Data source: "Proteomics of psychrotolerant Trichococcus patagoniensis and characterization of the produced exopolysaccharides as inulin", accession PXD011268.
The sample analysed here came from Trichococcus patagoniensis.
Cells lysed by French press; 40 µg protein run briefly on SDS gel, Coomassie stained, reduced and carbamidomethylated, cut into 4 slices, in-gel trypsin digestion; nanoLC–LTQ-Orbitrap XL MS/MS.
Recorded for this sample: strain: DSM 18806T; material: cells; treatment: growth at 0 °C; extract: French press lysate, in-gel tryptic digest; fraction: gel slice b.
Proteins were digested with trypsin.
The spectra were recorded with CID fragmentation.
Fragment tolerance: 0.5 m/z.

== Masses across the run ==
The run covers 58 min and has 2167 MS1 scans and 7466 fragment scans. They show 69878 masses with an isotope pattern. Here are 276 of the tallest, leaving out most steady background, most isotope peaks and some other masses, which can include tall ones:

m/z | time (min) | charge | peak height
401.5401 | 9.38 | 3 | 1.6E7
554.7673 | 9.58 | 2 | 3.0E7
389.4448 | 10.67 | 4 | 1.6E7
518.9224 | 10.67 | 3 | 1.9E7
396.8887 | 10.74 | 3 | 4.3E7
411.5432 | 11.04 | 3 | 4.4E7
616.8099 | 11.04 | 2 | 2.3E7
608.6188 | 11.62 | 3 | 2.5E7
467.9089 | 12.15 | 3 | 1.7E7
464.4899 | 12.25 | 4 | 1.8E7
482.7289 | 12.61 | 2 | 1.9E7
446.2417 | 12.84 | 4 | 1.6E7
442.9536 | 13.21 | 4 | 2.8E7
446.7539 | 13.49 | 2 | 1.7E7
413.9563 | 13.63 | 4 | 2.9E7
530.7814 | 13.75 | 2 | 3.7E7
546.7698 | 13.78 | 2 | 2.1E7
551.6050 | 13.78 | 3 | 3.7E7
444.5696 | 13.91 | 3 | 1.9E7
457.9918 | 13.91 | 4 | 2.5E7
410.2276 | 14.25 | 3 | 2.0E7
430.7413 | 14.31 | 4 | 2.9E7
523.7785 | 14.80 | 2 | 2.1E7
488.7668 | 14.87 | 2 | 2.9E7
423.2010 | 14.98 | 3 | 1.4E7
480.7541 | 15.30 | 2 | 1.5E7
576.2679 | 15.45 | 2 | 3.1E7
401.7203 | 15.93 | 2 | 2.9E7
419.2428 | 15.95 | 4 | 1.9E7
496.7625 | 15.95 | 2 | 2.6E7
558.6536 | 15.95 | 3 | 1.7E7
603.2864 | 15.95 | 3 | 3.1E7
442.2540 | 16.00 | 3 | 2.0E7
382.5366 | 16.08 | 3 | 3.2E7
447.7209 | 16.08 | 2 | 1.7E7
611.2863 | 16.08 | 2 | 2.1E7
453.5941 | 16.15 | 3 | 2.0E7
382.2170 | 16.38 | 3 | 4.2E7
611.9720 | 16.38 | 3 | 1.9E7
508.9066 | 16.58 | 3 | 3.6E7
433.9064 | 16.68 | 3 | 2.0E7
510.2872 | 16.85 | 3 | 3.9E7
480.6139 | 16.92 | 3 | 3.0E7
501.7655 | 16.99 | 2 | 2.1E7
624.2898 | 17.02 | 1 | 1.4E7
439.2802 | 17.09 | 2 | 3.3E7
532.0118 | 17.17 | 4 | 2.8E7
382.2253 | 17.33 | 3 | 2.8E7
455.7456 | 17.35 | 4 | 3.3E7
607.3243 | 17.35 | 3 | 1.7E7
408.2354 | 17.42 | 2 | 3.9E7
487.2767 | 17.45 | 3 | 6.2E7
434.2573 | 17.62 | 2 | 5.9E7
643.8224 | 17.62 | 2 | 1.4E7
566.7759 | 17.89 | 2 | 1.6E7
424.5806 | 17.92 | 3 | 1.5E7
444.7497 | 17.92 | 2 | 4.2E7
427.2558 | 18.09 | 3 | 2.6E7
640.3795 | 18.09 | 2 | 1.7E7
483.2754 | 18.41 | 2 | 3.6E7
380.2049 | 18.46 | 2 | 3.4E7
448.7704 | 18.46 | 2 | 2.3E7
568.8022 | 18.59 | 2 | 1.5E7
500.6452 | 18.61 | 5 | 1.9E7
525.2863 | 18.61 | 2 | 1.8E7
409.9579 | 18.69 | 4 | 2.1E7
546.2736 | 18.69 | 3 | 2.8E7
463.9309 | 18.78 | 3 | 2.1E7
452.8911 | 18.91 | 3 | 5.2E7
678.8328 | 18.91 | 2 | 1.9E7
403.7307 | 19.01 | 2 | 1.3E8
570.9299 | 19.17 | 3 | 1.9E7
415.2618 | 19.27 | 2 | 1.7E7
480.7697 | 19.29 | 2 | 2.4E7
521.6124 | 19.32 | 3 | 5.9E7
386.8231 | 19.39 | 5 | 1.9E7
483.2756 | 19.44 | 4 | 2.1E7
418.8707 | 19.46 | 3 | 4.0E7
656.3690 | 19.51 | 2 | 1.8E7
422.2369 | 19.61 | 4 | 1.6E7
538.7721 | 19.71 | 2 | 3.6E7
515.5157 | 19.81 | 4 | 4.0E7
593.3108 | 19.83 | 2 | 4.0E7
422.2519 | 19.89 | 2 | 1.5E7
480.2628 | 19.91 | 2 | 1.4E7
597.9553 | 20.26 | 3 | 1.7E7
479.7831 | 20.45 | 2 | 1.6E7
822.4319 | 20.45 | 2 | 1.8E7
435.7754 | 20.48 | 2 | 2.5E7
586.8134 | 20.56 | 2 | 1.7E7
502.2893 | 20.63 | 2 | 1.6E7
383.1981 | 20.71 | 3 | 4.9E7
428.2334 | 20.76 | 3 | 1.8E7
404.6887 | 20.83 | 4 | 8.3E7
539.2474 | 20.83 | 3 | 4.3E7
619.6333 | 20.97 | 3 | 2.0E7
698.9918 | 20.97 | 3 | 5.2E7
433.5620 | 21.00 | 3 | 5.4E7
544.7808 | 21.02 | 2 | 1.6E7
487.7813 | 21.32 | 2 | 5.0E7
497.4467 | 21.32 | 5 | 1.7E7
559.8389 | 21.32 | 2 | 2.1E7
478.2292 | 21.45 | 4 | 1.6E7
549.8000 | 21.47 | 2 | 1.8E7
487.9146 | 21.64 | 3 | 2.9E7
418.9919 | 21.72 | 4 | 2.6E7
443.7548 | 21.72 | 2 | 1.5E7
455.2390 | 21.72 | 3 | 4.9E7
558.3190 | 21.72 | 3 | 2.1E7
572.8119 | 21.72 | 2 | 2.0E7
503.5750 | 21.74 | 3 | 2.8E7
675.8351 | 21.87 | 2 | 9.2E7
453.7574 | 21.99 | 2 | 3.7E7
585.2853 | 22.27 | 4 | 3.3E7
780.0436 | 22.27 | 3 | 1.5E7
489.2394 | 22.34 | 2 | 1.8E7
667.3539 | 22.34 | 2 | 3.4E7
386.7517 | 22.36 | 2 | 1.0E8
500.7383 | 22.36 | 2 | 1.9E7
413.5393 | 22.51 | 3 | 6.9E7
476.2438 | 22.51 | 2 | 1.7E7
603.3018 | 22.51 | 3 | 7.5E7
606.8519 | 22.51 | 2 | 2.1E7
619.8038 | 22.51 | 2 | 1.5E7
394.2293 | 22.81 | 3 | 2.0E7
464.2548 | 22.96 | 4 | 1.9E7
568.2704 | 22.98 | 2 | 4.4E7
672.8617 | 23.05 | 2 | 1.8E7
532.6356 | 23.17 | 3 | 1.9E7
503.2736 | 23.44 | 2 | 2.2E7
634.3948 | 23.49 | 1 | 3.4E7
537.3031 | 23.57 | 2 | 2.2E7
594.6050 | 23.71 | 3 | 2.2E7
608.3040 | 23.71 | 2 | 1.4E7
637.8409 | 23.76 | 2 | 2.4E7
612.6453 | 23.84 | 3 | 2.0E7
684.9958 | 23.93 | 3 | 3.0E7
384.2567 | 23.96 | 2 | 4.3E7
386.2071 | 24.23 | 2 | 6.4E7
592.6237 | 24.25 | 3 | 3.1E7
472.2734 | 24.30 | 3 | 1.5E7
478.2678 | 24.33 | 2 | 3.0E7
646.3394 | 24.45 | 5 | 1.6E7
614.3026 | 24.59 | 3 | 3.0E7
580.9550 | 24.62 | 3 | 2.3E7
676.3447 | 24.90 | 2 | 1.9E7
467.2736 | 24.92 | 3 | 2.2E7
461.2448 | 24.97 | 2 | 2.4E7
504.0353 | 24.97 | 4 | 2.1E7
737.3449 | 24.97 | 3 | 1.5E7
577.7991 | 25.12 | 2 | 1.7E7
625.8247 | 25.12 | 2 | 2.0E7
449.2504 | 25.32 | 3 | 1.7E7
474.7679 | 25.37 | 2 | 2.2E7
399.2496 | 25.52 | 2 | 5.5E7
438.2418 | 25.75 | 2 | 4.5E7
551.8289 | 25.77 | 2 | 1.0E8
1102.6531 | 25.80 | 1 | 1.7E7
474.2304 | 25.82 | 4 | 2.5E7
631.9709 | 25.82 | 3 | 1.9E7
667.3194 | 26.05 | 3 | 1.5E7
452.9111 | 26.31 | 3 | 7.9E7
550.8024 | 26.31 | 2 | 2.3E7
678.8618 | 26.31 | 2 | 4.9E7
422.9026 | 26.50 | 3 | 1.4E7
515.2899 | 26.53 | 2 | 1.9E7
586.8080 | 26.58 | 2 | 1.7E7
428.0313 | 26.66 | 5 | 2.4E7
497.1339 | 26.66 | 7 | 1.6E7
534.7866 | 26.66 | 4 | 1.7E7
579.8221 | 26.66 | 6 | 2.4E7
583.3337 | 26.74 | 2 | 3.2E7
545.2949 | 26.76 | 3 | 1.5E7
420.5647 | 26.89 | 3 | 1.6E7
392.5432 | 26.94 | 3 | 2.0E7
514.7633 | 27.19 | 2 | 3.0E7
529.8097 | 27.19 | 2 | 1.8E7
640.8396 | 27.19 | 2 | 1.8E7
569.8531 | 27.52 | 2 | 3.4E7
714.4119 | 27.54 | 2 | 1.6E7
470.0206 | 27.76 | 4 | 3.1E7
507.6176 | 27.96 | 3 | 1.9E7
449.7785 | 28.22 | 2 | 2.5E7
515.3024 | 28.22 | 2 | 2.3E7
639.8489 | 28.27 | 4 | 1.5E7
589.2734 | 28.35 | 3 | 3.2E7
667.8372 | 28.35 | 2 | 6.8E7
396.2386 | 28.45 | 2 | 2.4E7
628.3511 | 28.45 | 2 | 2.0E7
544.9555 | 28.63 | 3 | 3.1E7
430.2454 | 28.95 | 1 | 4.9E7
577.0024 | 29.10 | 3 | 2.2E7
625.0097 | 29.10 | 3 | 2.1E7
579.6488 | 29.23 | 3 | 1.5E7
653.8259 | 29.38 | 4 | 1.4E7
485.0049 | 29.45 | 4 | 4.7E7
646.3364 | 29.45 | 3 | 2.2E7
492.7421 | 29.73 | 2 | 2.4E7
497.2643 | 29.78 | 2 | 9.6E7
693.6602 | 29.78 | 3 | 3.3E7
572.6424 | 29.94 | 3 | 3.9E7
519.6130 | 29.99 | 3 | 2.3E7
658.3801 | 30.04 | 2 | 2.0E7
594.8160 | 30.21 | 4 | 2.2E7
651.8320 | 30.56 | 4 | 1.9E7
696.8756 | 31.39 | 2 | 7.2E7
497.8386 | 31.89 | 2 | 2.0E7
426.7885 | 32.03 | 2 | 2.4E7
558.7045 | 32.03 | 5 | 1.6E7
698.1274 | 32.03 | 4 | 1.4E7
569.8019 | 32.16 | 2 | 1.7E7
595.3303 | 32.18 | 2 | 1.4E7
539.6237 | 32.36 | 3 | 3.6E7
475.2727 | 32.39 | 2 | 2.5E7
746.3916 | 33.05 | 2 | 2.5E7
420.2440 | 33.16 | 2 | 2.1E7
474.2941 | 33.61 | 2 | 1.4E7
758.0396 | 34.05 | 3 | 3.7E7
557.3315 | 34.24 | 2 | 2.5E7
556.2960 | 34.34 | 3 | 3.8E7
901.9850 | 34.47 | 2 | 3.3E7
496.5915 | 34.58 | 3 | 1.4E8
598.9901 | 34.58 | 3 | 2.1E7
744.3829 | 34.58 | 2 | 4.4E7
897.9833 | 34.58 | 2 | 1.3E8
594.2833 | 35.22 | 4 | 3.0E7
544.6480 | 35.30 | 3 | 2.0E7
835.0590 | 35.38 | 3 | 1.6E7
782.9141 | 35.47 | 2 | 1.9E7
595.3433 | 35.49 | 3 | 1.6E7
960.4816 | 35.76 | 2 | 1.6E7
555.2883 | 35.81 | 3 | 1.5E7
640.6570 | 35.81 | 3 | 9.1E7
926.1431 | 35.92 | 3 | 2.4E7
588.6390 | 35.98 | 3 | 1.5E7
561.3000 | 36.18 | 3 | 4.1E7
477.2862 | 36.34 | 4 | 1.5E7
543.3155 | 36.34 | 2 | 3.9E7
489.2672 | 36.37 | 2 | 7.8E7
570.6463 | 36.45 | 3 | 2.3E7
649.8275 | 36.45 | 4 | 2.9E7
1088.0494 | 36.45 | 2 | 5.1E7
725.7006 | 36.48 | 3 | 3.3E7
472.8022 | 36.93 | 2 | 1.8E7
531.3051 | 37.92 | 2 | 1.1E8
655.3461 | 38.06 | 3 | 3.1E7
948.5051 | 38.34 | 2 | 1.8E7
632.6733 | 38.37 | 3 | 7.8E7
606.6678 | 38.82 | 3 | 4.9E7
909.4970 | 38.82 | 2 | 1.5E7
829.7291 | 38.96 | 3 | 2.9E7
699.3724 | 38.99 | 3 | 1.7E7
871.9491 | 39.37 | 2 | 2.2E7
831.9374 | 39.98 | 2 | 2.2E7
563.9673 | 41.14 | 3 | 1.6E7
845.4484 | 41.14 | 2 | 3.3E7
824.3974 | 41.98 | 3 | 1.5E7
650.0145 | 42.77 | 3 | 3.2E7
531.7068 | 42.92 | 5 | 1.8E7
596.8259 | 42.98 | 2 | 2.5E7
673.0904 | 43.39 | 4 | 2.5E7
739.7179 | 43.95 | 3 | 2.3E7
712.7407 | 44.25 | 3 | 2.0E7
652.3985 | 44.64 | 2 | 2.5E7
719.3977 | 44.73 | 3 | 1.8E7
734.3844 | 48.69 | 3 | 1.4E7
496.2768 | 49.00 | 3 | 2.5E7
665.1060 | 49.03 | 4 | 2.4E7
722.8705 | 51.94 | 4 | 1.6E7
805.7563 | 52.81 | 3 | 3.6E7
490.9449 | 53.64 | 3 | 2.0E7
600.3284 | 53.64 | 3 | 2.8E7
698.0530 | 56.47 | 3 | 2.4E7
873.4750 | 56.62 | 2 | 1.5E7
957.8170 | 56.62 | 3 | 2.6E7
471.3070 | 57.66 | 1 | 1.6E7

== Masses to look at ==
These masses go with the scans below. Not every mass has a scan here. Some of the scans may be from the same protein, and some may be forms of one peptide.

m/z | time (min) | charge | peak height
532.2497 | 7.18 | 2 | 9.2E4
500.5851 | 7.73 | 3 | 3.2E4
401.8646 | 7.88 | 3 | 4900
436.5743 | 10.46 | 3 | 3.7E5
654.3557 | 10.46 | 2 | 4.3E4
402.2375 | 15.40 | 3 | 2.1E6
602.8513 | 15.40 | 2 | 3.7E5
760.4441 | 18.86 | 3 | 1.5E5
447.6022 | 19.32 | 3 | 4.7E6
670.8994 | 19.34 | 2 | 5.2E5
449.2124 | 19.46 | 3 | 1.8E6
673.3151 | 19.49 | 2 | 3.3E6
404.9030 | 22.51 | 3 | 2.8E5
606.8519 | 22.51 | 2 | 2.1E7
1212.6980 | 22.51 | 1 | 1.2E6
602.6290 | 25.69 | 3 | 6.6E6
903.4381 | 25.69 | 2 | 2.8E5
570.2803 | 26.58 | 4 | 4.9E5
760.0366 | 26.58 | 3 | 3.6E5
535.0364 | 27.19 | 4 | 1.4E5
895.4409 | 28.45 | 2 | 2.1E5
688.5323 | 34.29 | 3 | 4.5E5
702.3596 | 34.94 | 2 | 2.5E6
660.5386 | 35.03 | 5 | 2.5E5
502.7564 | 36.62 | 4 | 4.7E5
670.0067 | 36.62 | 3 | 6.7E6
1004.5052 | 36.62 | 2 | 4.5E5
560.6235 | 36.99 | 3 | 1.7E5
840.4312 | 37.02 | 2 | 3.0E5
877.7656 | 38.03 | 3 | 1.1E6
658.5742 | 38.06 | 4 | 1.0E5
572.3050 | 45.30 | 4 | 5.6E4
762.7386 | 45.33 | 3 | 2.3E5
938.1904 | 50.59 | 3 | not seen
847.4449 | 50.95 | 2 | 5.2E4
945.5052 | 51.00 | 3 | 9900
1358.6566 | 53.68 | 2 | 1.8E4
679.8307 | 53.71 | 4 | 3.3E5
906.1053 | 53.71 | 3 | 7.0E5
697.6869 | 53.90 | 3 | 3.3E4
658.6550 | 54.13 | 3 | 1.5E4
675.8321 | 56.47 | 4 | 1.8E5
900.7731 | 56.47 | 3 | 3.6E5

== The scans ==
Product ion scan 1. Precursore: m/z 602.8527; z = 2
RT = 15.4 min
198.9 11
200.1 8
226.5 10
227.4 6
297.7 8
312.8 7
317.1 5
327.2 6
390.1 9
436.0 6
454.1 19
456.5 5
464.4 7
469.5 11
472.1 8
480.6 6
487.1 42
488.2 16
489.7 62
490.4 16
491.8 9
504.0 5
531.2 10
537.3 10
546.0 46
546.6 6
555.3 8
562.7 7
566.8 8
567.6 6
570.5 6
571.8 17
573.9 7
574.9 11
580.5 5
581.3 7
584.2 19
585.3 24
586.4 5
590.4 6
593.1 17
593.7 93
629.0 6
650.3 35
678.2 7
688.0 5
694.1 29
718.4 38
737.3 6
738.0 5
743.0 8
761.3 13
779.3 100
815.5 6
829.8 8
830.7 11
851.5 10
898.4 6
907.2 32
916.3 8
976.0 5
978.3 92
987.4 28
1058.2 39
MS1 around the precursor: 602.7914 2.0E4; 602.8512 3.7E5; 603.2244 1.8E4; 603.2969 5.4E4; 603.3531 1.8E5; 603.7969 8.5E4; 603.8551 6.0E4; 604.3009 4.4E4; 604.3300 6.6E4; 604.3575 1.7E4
Best hit: LLAKEYPTAAK
How sure: 99%
Next best: nothing close
Peak assignments: y7 779.3; parent-H2O++ 593.7; y9 978.3; y9++ 489.7; y10++ 546.0; y5 487.1; b10 1058.2; b6 718.4; y6 650.3; y8 907.2; b9 987.4; y8++ 454.1; y5 iso1 488.2; y7-H2O 761.3; a2 198.9; b5-H2O or y10-H2O++ 537.3; y4 390.1; b8 916.3; b5 555.3; b7 815.5; b8-H2O 898.4

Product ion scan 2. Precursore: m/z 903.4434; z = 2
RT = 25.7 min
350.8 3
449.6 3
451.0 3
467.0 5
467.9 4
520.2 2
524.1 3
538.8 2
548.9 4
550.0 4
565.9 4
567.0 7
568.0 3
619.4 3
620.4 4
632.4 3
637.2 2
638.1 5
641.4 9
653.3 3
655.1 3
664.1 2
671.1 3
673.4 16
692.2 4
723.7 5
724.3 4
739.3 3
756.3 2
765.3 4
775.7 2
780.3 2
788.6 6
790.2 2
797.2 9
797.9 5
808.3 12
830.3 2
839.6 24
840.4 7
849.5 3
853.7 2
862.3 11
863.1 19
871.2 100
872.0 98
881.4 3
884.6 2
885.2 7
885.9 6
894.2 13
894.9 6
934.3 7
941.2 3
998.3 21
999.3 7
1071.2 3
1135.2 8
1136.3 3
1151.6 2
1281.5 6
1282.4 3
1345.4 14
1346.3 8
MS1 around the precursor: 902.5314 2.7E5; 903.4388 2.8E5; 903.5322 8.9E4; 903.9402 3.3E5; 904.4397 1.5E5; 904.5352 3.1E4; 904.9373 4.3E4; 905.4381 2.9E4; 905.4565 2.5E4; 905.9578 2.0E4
Best hit: LVFTPLHGTGQM[+15.9949]M[+15.9949]GER
How sure: 99%
Next best: nothing close
Peak assignments: y9 998.3; y12++ 673.4; y12 1345.4; parent-H2O++ 894.2; b7 808.3; y14++ 797.2; y10 1135.2; y12 iso1 1346.3; y9 iso1 999.3; b12-NH3 1281.5; y5-NH3 638.1; b12-NH3 iso1 1282.4; y8 941.2; y10 iso1 1136.3; y5 655.1; b6-H2O 653.3; b7-H2O 790.2; y5-H2O 637.2; b11 1151.6; a7 780.3

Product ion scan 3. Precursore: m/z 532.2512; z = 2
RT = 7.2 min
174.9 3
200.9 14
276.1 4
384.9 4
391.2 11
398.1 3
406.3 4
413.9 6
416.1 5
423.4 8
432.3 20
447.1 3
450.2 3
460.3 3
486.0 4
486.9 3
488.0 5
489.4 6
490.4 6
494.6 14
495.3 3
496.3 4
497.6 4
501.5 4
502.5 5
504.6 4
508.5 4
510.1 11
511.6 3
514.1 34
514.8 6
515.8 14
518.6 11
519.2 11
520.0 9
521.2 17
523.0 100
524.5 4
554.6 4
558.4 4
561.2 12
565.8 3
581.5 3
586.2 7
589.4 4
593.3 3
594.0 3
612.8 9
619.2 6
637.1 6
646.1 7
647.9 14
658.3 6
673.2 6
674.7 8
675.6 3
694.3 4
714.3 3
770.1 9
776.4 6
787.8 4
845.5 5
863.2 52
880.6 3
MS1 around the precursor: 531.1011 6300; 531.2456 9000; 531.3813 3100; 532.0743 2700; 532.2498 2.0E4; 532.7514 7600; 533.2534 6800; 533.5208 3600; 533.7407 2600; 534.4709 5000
Best hit: AESQSAVDEK
How sure: 99%
Next best: nothing close
Peak assignments: parent-H2O++ 523.0; y8 863.2; y8++ 432.3; b2 200.9; y5 561.2; y3 391.2; b8-H2O 770.1; y8-H2O++ 423.4; b7 673.2; y7 776.4; b4 416.1; y2 276.1; b4-H2O 398.1

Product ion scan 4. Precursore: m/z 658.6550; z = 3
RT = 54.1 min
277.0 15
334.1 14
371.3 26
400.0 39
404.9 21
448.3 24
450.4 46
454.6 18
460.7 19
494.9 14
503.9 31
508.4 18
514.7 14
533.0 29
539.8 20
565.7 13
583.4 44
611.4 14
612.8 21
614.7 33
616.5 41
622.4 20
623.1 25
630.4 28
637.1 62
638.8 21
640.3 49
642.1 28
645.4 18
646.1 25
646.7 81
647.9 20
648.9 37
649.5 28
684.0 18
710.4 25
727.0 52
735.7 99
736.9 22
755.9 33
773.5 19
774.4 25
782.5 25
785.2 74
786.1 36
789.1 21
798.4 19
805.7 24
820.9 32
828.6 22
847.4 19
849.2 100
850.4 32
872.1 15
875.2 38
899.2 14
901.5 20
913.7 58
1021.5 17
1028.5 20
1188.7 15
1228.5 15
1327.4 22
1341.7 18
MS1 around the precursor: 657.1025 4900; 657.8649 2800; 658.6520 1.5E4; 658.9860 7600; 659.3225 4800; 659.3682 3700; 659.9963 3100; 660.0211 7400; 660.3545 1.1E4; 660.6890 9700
Best hit: unknown

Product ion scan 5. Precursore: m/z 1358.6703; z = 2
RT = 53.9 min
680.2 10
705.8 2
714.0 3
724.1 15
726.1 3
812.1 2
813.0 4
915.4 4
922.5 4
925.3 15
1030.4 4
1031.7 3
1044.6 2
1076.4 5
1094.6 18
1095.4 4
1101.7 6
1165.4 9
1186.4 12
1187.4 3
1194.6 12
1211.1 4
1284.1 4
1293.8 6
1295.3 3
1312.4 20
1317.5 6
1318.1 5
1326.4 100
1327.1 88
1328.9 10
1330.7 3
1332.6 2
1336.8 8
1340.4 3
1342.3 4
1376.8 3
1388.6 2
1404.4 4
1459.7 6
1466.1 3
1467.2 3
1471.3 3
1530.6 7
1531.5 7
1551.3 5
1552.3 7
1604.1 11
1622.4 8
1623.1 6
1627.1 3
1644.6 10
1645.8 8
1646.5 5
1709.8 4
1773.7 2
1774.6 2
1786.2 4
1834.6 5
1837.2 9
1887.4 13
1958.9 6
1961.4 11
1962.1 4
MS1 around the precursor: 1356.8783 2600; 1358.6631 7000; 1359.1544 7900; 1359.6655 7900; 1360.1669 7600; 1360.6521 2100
Best hit: SLEGNEEALKDAFFAPLEFGTAGM[+15.9949]R
How sure: 90%
Next best: nothing close
Peak assignments: y12 1312.4; y10 1094.6; b9-H2O 925.3; b11 1186.4; y22++ 1194.6; y11 1165.4; b15 1622.4; y14 iso1 1531.5; y14 1530.6; y13 1459.7; y10-H2O 1076.4; b13 1404.4; a9 915.4; b11 iso1 1187.4; y16 1773.7; y16 iso1 1774.6; b8-H2O 812.1

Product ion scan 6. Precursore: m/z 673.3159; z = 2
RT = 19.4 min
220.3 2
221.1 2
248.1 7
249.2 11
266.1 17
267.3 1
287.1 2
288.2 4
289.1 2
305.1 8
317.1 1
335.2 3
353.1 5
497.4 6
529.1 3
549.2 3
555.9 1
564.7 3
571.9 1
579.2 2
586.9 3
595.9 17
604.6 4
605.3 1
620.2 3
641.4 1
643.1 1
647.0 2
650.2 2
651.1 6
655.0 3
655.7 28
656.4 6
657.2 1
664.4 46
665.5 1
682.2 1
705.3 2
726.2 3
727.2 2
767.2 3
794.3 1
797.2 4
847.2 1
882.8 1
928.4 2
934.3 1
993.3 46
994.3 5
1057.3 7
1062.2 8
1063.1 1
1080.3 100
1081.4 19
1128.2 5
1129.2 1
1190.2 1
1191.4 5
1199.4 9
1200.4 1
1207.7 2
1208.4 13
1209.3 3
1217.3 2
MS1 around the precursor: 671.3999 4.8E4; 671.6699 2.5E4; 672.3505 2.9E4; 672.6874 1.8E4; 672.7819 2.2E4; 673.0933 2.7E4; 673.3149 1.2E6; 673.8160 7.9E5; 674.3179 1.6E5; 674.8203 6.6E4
Best hit: HQSPEFAMEAAK
How sure: 99%
Next best: nothing close
Peak assignments: y10 1080.3; parent-H2O++ 664.4; y9 993.3; y10 iso1 1081.4; y11-H2O++ 595.9; b2 266.1; y11 1208.4; b2-NH3 249.2; b11 1199.4; y10-H2O 1062.2; b9 1057.3; b2-H2O 248.1; y9++ 497.4; y9 iso1 994.3; y11-NH3 1191.4; b10 1128.2; b3 353.1; y11++ 604.6; b7 797.2; y6 620.2; y7 767.2; b3-H2O 335.2; y5 549.2; y11 iso1 1209.3; b6 726.2; b8 928.4; y10-H2O iso1 1063.1; b11 iso1 1200.4; b10 iso1 1129.2

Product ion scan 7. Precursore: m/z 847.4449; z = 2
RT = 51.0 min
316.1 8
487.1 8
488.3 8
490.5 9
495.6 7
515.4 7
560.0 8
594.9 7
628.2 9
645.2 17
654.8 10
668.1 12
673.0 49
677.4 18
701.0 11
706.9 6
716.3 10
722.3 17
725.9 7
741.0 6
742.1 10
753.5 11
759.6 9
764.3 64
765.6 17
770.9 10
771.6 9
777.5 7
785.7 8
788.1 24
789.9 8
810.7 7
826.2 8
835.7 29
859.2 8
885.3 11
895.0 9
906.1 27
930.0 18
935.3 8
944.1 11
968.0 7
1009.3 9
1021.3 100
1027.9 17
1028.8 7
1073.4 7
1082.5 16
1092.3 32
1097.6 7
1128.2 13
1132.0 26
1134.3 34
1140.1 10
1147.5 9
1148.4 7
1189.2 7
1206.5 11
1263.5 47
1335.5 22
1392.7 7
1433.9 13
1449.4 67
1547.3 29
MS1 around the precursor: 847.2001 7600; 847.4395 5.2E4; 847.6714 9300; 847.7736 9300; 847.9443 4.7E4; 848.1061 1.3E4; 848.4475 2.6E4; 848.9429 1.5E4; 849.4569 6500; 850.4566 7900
Best hit: MLGEEIDAAYLELVK
How sure: 99%
Next best: nothing close
Peak assignments: y9 1021.3; y13 1449.4; y6 764.3; b6 673.0; y11 1263.5; y10 1134.3; b14 1547.3; y8 906.1; b7 788.1; b12 1335.5; b9 930.0; a6 645.2; b11 1206.5; y13-H2O++ 716.3; b8 859.2; y4 488.3; b5 560.0; b11-NH3 1189.2; y12 1392.7

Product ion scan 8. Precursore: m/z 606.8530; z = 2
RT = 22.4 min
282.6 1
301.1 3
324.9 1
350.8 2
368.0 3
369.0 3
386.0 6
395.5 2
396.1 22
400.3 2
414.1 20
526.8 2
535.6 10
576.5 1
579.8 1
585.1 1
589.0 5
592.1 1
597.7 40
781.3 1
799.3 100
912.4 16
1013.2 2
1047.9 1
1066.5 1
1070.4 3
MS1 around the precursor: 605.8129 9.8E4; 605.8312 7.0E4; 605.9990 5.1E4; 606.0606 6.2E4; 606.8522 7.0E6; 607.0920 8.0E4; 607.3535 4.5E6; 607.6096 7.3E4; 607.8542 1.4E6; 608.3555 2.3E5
Best hit: AAGTLPVNGTALK
How sure: 99%
Next best: nothing close
Peak assignments: y8 799.3; parent-H2O++ 597.7; b5-H2O 396.1; b5 414.1; y9 912.4; y11++ 535.6; a5 386.0; y11 1070.4; b4 301.1; y11-H2O++ 526.8; b12 1066.5

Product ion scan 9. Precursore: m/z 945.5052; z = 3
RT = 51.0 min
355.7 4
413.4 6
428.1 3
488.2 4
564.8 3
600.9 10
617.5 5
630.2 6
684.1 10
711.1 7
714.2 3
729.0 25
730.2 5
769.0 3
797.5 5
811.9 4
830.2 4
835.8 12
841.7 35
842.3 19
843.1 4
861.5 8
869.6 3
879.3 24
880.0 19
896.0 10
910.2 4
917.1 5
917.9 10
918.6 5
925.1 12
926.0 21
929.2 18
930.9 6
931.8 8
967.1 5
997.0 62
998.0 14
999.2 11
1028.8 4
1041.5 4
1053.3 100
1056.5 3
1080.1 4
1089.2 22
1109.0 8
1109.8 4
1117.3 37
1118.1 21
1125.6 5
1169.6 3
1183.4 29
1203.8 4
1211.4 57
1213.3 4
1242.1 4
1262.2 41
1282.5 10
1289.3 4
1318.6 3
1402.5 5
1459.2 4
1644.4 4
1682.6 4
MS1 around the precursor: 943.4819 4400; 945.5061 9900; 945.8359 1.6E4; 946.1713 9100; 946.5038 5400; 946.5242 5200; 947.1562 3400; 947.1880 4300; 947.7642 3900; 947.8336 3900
Best hit: VVITGMGAITPLGNTVTEYWDGIKNGK
How sure: 90%
Next best: nothing close
Peak assignments: y19++ 1053.3; y18++ 997.0; y23++ 1211.4; y24++ 1262.2; y21++ 1117.3; y15++ or y24+++ 841.7; y22++ 1183.4; b8 729.0; y25+++ 879.3; y20++ 1089.2; b9 842.3; y24-H2O+++ 835.8; b6 600.9; y21-NH3++ or y21-H2O++ 1109.0; b8-H2O 711.1; b8 iso1 730.2; y8 917.1; y4-H2O 428.1; y25++ 1318.6; y7-NH3 714.2

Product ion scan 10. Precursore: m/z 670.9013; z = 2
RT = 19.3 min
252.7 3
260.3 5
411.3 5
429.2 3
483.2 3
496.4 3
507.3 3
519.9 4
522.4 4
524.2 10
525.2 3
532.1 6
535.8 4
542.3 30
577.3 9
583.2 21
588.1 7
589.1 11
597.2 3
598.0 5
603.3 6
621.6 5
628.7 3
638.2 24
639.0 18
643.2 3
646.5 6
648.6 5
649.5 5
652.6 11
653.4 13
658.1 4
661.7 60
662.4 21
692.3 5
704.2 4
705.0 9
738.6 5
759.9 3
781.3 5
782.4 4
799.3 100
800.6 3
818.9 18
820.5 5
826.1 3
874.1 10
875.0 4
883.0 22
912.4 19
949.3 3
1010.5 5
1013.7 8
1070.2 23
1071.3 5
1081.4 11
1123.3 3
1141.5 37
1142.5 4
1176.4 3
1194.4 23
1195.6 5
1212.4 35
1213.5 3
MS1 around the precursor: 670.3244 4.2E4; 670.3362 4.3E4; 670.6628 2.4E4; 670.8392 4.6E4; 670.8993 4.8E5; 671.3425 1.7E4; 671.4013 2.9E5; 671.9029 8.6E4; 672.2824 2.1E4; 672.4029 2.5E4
Against scan 8, this peptide measures about 128.10 Da heavier. Recurring here: that scan's y8, y9, y11 and y11++. Moved by the same mass: that scan's b4 to 429.2 (b5 here), b5 to 542.3 (b6 here), b12 to 1194.4 (b13 here).
Best hit: KAAGTLPVNGTALK
How sure: 99%
Next best: nothing close
Peak assignments: y8 799.3; parent-H2O++ 661.7; y12 1141.5; y13 1212.4; b6 542.3; y11 1070.2; b13 1194.4; y9 912.4; b12 1081.4; b6-H2O 524.2; y6 603.3; y8-H2O 781.3; y11 iso1 1071.3; b11 1010.5; y12 iso1 1142.5; y11++ 535.8; b5 429.2; y10++ 507.3; y13 iso1 1213.5

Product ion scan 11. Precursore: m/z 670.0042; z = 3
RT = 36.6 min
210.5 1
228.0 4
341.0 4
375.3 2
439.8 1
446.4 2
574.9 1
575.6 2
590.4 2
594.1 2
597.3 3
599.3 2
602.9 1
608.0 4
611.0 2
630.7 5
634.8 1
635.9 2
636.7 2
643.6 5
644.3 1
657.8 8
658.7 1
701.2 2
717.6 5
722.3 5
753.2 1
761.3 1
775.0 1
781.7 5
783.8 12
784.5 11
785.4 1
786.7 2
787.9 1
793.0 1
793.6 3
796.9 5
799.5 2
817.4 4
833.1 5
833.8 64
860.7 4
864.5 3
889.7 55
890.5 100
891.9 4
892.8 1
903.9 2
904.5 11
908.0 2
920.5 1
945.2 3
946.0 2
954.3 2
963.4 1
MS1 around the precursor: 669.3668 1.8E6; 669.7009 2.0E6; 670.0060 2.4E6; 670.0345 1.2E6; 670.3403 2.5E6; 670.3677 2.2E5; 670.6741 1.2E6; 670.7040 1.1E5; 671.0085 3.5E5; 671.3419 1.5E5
Best hit: AESQSAVDEKVAAFEASIR
How sure: 90%
Next best: nothing close
Peak assignments: y17++ 904.5; y6 722.3; b14++ 717.6; y15++ 796.9; b16++ 817.4; y7 793.6; y8 864.5; y11++ 611.0; y5 575.6

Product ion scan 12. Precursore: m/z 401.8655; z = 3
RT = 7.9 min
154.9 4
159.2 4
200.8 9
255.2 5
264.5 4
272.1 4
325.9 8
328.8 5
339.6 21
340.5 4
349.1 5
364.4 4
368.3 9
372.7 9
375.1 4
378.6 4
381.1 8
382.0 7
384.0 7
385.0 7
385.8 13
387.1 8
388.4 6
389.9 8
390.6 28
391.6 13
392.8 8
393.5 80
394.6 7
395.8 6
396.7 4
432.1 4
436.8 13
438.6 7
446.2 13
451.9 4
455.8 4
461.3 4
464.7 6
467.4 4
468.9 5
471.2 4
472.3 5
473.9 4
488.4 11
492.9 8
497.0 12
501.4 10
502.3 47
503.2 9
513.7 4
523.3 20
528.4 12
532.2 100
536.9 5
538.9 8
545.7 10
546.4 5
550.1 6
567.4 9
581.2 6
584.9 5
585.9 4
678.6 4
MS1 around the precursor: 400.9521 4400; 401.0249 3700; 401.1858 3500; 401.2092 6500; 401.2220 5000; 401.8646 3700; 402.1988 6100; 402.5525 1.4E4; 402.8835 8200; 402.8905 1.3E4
Best hit: unassigned

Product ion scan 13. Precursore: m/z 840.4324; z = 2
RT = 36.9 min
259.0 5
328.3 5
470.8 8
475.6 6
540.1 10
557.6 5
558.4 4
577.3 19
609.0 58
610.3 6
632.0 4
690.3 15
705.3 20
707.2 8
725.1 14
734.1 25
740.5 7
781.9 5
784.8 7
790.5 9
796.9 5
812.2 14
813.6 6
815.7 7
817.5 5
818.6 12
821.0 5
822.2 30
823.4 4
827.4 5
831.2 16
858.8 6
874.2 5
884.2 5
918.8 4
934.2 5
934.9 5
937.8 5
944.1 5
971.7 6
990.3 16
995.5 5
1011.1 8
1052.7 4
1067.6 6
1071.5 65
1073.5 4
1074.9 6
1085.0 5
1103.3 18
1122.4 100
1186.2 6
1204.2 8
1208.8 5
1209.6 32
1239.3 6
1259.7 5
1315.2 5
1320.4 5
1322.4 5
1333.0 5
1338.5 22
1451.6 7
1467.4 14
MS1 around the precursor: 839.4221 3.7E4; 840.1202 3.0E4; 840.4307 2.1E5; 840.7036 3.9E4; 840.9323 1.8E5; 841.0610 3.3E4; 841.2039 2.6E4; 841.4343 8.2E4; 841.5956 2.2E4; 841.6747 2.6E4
Best hit: VLEESPSTFITEATR
How sure: 99%
Next best: nothing close
Peak assignments: y10 1122.4; y11 1209.6; y13++ 734.1; y12 1338.5; y5 577.3; b10 1103.3; parent-H2O++ 831.2; b9 990.3; y6 690.3; y13 1467.4; b5-H2O 540.1; y14++ 790.5; y2-NH3 259.0; y12-H2O 1320.4

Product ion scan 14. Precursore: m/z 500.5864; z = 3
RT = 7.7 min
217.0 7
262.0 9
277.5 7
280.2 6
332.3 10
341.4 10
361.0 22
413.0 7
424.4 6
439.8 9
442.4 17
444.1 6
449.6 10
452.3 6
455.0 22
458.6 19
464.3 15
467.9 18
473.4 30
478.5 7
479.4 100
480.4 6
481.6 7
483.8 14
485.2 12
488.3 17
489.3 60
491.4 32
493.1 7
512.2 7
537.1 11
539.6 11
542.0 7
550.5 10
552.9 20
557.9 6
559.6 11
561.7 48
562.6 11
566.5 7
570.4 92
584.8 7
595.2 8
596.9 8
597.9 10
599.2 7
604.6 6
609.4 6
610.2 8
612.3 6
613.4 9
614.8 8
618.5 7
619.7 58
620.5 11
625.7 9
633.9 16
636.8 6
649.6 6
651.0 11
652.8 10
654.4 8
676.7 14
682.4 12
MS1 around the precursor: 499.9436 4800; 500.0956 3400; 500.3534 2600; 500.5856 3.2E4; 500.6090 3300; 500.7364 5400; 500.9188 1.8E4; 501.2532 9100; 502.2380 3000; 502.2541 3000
Best hit: M[+15.9949]NVQQSDQLHKR
How sure: 99%
Next best: nothing close
Peak assignments: y9++ 570.4; b4 489.3; y10++ 619.7; b3 361.0; y11++ 676.7; b2 262.0

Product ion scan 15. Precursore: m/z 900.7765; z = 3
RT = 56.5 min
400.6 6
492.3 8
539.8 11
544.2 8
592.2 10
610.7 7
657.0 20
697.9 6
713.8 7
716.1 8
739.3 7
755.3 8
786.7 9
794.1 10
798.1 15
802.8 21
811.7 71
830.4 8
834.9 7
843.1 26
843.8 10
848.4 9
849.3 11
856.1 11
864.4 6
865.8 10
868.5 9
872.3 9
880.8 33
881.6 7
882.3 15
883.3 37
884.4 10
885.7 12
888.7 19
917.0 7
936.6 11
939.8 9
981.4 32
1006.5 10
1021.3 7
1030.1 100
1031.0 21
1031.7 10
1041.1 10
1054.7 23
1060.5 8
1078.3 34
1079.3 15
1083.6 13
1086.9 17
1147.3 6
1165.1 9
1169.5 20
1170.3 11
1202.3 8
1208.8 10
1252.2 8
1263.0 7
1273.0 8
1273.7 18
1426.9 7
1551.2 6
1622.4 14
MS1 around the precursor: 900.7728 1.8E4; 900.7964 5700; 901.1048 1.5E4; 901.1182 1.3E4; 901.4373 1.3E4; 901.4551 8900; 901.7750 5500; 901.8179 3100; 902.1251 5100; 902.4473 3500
Best hit: SLEGNEEALKDAFFAPLEFGTAGMR
How sure: 90%
Next best: nothing close
Peak assignments: b15++ 811.7; y10 1078.3; y9 or b18++ 981.4; b19++ 1054.7; b15-H2O++ 802.8; b22++ or b11-NH3 1169.5; y10 iso1 1079.3; b20++ 1083.6; y10++ 539.8; y6 592.2; y8 868.5; b8 830.4; y10-H2O 1060.5; b17++ 917.0; y7 739.3

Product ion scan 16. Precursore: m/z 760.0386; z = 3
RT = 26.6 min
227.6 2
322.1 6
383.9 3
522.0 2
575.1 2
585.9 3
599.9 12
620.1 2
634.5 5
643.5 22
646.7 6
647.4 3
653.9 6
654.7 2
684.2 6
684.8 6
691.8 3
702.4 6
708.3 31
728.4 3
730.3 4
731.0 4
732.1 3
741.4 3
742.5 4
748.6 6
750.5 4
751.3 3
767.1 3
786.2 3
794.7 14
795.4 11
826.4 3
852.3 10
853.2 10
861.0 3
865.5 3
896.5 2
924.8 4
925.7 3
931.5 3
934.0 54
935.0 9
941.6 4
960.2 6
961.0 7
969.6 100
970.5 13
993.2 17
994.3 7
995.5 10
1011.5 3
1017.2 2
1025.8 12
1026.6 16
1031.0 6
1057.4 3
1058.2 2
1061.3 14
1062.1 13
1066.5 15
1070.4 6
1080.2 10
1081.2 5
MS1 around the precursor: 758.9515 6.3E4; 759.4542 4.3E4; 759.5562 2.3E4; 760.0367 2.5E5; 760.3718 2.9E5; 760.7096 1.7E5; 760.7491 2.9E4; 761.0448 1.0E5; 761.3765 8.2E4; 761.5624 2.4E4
Best hit: GVAIAYDSRHQSPEFAMEAAK
How sure: 99%
Next best: nothing close
Peak assignments: y17++ 969.6; y16++ 934.0; y19+++ 708.3; b12++ 643.5; y9 993.2; b20++ 1066.5; y19++ 1061.3; y14++ 794.7; b11++ 599.9; y18++ 1025.8; y15++ 852.3; b18++ 995.5; y9 iso1 994.3; b10 1070.4; b19++ 1031.0; b13++ 691.8; b16++ 865.5; y8 896.5

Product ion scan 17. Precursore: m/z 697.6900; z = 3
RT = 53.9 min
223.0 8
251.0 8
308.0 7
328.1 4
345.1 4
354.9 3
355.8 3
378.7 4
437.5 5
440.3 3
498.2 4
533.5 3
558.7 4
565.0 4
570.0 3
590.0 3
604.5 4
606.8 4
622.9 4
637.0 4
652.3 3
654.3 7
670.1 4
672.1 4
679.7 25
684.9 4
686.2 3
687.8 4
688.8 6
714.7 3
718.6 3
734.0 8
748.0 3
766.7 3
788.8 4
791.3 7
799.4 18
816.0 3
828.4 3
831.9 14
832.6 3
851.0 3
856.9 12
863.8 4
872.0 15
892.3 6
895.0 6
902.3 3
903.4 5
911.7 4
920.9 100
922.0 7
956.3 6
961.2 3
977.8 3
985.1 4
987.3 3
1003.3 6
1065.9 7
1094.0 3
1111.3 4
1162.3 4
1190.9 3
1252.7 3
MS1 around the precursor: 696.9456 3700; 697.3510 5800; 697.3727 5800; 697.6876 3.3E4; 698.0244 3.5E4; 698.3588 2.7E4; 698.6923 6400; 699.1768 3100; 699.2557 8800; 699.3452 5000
Best hit: SYGADMVDVLTGFKFIAEK
How sure: 90%
Next best: nothing close
Peak assignments: y17++ 920.9; y14++ 799.4; y15++ 856.9; y13++ or b14-H2O++ 734.0; b2 251.0; b3 308.0; y11 1252.7

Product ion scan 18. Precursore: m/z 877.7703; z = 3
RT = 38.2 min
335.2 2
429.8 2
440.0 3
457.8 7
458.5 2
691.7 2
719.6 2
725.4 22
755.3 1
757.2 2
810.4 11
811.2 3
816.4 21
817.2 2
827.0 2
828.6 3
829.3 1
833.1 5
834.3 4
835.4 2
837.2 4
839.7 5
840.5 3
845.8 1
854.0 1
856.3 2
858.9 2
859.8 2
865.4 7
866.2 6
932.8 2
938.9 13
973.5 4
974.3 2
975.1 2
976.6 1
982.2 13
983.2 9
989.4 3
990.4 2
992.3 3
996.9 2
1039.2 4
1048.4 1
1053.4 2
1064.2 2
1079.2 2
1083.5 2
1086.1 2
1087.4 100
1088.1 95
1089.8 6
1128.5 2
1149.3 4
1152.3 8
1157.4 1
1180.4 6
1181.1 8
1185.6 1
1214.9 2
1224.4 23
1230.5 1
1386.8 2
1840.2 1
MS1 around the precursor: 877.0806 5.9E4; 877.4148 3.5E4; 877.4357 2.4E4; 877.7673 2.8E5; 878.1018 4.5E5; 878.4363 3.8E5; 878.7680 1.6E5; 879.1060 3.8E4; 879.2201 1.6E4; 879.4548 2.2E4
Best hit: IASGEPLSFTQDEVAITGHTIEC[+57.0215]R
How sure: 99%
Next best: nothing close
Peak assignments: y19++ 1087.4; y22++ 1224.4; y19+++ 725.4; y22+++ 816.4; y17++ 982.2; y16++ 938.9; y22-H2O+++ 810.4; y20++ 1152.3; y15++ 865.4; y21++ 1180.4; y18++ 1039.2; b22++ 1149.3; y8 973.5; y8 iso1 974.3

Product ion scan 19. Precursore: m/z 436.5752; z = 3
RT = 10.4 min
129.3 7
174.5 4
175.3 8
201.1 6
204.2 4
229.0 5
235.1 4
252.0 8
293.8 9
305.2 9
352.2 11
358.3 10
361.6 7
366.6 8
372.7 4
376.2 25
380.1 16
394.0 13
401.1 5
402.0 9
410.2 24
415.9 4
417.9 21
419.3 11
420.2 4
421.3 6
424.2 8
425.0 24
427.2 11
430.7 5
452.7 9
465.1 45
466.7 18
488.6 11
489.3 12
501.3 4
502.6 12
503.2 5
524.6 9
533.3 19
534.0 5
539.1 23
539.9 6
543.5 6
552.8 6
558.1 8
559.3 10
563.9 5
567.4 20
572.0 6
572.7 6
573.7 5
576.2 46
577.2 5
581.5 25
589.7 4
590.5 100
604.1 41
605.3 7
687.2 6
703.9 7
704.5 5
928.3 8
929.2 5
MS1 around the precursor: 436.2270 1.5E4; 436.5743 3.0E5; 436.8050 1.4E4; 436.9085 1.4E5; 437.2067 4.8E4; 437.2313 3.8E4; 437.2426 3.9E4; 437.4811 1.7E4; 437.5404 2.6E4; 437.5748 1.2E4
Best hit: GANHPVKDLATGK
How sure: 99%
Next best: nothing close
Peak assignments: y11++ 590.5; b6 576.2; y9++ 465.1; y6 604.1; b12++ or y11-H2O++ 581.5; y4 376.2; b8++ 410.2; y10++ 533.3; b9++ 466.7; b4 380.1; y11+++ 394.0; y5 489.3; b10++ 502.6; y6-H2O++ 293.8; y3 305.2; y7++ 366.6; y9 928.3; y6 iso1 605.3; b11++ 552.8; b6 iso1 577.2; y9 iso1 929.2

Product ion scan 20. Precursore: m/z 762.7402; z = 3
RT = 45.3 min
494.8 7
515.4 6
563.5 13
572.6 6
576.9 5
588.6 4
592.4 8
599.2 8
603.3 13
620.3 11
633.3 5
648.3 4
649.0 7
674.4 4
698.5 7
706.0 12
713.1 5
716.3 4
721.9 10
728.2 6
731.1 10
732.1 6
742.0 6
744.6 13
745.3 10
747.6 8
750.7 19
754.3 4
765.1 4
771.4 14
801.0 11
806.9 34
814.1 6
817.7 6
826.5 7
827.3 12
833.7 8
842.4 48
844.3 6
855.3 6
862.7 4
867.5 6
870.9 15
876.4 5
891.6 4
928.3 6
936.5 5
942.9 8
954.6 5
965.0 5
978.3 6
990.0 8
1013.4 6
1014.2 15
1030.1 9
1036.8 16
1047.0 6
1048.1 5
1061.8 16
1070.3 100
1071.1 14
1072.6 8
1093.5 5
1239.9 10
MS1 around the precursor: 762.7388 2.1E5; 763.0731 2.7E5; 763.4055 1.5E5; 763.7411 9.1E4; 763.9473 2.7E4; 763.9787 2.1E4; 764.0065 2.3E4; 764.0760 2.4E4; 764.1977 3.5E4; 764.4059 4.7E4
Best hit: RVPPMFVPMAIGNMAAGNTAIK
How sure: 99%
Next best: nothing close
Peak assignments: b21++ 1070.3; b16++ 842.4; b15++ 806.9; b20++ 1014.2; b17++ 870.9; b14++ 771.4; y6 603.3; b7 827.3; b13++ 706.0; b11++ 620.3; y8 745.3; b12++ 649.0; y9 876.4; y7 674.4

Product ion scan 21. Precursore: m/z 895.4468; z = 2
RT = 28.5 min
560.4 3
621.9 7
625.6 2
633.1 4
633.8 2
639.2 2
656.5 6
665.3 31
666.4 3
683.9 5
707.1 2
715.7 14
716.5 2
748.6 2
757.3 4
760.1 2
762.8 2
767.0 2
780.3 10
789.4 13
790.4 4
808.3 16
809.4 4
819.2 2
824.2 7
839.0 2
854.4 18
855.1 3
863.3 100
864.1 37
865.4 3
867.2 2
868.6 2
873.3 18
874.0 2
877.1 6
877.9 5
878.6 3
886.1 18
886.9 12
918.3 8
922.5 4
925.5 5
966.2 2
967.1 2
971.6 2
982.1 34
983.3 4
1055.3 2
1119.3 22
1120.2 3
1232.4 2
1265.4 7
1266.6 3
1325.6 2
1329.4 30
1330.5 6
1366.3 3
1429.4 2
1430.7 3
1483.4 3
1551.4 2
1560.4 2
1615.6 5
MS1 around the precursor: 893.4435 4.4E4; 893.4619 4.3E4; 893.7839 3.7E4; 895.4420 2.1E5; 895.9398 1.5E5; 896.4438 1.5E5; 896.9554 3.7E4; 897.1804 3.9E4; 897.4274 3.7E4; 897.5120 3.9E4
Compared with scan 2, this peptide measures about 15.99 Da lighter. Recurring here: that scan's b7. Moved by the same mass, divided by the ion's charge: scan 2's y5 to 639.2, y9 to 982.1, y10 to 1119.3, y12 to 1329.4, y12++ to 665.3.
Best hit: LVFTPLHGTGQMM[+15.9949]GER
How sure: 50%
Next best: LVFTPLHGTGQM[+15.9949]MGER [50%]
The peaks do not settle the modification site.
Peak assignments, taking the likeliest candidate: y9 982.1; y12++ 665.3; y12 1329.4; y10 1119.3; parent-H2O++ 886.1; b7 808.3; y13++ 715.7; y14++ 789.4; a7 or y14-H2O++ 780.3; y7 824.2; b12-NH3 1265.4; y12 iso1 1330.5; b15 1615.6; y9 iso1 983.3; b7 iso1 809.4; y10 iso1 1120.2; b12-NH3 iso1 1266.6; b8 865.4; y11 1232.4; b13 1429.4; y5 639.2

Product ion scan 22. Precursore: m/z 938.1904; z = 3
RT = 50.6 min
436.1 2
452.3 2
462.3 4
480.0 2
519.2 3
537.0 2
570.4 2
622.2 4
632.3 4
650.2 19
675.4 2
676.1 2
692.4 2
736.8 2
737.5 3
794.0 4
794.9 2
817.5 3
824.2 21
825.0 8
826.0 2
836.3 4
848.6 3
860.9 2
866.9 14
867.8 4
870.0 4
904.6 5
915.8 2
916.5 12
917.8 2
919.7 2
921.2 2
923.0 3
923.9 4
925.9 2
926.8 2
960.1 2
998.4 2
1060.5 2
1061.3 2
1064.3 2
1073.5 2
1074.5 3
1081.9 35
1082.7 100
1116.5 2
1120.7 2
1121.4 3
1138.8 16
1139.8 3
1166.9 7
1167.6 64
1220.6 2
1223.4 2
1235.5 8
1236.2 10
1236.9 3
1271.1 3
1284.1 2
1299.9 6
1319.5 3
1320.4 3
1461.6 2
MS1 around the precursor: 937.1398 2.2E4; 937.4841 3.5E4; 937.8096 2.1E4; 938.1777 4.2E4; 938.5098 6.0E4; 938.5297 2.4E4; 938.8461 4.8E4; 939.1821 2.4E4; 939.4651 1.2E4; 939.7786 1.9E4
Best hit: TLGAHGIPAFVFESLRPTPELSFAVR
How sure: 90%
Next best: nothing close
Peak assignments: y21++ 1167.6; y19++ 1081.9; y22+++ 824.2; b7 650.2; y20++ 1138.8; y24+++ 866.9; y24++ 1299.9; b5-H2O 462.3; y23++ 1271.1; y6 692.4

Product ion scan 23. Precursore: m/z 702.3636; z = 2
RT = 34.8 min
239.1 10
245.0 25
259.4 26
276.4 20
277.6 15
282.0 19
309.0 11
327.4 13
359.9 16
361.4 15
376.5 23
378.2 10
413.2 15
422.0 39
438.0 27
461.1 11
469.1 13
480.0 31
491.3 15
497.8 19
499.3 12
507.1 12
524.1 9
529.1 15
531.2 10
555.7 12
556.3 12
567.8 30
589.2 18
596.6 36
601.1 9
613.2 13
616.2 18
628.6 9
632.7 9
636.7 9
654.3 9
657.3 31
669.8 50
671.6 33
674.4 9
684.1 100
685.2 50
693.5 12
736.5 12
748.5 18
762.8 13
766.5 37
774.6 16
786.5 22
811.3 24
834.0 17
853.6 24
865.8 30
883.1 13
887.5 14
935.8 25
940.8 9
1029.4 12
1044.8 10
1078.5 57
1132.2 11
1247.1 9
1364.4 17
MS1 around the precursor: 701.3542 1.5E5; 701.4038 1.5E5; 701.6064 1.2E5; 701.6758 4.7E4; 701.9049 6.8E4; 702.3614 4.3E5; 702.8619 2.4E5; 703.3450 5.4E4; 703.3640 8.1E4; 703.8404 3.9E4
Best hit: no confident match

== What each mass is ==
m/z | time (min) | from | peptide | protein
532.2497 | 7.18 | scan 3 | AESQSAVDEK | Phosphoglucomutase (A0A2T5IMG8)
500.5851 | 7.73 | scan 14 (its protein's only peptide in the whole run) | M[+15.9949]NVQQSDQLHKR | Nuclease SbcCD subunit C (A0A2T5IBM3) (rests on one peptide)
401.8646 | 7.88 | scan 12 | no label | -
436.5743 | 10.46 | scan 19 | GANHPVKDLATGK | carA
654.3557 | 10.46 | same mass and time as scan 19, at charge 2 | GANHPVKDLATGK | carA
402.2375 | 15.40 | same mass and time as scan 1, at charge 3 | LLAKEYPTAAK | fbp
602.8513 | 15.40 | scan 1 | LLAKEYPTAAK | fbp
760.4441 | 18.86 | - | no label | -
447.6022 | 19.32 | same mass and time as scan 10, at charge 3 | KAAGTLPVNGTALK | Phosphoglucomutase (A0A2T5IMG8)
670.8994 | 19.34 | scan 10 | KAAGTLPVNGTALK | Phosphoglucomutase (A0A2T5IMG8)
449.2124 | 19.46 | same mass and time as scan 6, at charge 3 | HQSPEFAMEAAK | Phosphoglucomutase (A0A2T5IMG8)
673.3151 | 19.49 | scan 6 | HQSPEFAMEAAK | Phosphoglucomutase (A0A2T5IMG8)
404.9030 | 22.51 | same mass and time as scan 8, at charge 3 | AAGTLPVNGTALK | Phosphoglucomutase (A0A2T5IMG8)
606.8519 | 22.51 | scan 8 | AAGTLPVNGTALK | Phosphoglucomutase (A0A2T5IMG8)
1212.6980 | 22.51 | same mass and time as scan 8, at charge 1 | AAGTLPVNGTALK | Phosphoglucomutase (A0A2T5IMG8)
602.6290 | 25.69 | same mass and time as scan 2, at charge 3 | LVFTPLHGTGQM[+15.9949]M[+15.9949]GER | Phosphoglucomutase (A0A2T5IMG8)
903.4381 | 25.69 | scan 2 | LVFTPLHGTGQM[+15.9949]M[+15.9949]GER | Phosphoglucomutase (A0A2T5IMG8)
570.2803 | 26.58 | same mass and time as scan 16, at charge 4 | GVAIAYDSRHQSPEFAMEAAK | Phosphoglucomutase (A0A2T5IMG8)
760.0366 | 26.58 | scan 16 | GVAIAYDSRHQSPEFAMEAAK | Phosphoglucomutase (A0A2T5IMG8)
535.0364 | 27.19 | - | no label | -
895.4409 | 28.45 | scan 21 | LVFTPLHGTGQMM[+15.9949]GER (site uncertain) | Phosphoglucomutase (A0A2T5IMG8)
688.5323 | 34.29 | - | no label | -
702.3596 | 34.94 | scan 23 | no label | -
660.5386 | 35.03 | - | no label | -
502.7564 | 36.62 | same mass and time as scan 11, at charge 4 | AESQSAVDEKVAAFEASIR | Phosphoglucomutase (A0A2T5IMG8)
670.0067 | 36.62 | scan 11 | AESQSAVDEKVAAFEASIR | Phosphoglucomutase (A0A2T5IMG8)
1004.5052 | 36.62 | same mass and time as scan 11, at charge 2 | AESQSAVDEKVAAFEASIR | Phosphoglucomutase (A0A2T5IMG8)
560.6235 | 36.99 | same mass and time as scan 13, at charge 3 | VLEESPSTFITEATR | Biotin carboxylase (A0A2T5IKF4)
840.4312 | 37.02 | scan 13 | VLEESPSTFITEATR | Biotin carboxylase (A0A2T5IKF4)
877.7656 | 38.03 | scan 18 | IASGEPLSFTQDEVAITGHTIEC[+57.0215]R | Biotin carboxylase (A0A2T5IKF4)
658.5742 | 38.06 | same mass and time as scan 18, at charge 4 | IASGEPLSFTQDEVAITGHTIEC[+57.0215]R | Biotin carboxylase (A0A2T5IKF4)
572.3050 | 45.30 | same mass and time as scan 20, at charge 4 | RVPPMFVPMAIGNMAAGNTAIK | 3-oxoacyl-[acyl-carrier-protein] synthase 2 (A0A2T5IKG9)
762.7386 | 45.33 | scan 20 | RVPPMFVPMAIGNMAAGNTAIK | 3-oxoacyl-[acyl-carrier-protein] synthase 2 (A0A2T5IKG9)
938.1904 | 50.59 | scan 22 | TLGAHGIPAFVFESLRPTPELSFAVR | Phosphoglucomutase (A0A2T5IMG8)
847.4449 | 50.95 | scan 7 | MLGEEIDAAYLELVK | Phosphoglucomutase (A0A2T5IMG8)
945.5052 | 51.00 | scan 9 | VVITGMGAITPLGNTVTEYWDGIKNGK | 3-oxoacyl-[acyl-carrier-protein] synthase 2 (A0A2T5IKG9)
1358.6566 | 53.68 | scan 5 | SLEGNEEALKDAFFAPLEFGTAGM[+15.9949]R | Phosphoglucomutase (A0A2T5IMG8)
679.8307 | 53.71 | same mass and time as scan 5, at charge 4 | SLEGNEEALKDAFFAPLEFGTAGM[+15.9949]R | Phosphoglucomutase (A0A2T5IMG8)
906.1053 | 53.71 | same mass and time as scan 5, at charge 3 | SLEGNEEALKDAFFAPLEFGTAGM[+15.9949]R | Phosphoglucomutase (A0A2T5IMG8)
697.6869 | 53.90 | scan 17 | SYGADMVDVLTGFKFIAEK | Phosphoglucomutase (A0A2T5IMG8)
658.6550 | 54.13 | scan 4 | no label | -
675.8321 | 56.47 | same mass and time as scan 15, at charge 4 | SLEGNEEALKDAFFAPLEFGTAGMR | Phosphoglucomutase (A0A2T5IMG8)
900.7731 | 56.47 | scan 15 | SLEGNEEALKDAFFAPLEFGTAGMR | Phosphoglucomutase (A0A2T5IMG8)

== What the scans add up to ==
- Scans 2, 3, 5, 6, 7, 8, 10, 11, 15, 16, 17, 21 and 22: 11 peptides of Phosphoglucomutase (C8U37_106131, A0A2T5IMG8). These scans cover residues 26-50, 87-133, 202-216, 234-249, 343-356, 370-388 and 552-570 of its 575 residues.
- Scans 9 and 20: 2 peptides of 3-oxoacyl-[acyl-carrier-protein] synthase 2 (C8U37_10974, A0A2T5IKG9). These scans cover residues 4-30 and 127-148 of its 411 residues.
- Scans 13 and 18: 2 peptides of Biotin carboxylase (C8U37_10971, A0A2T5IKF4). These scans cover residues 238-252 and 315-338 of its 458 residues.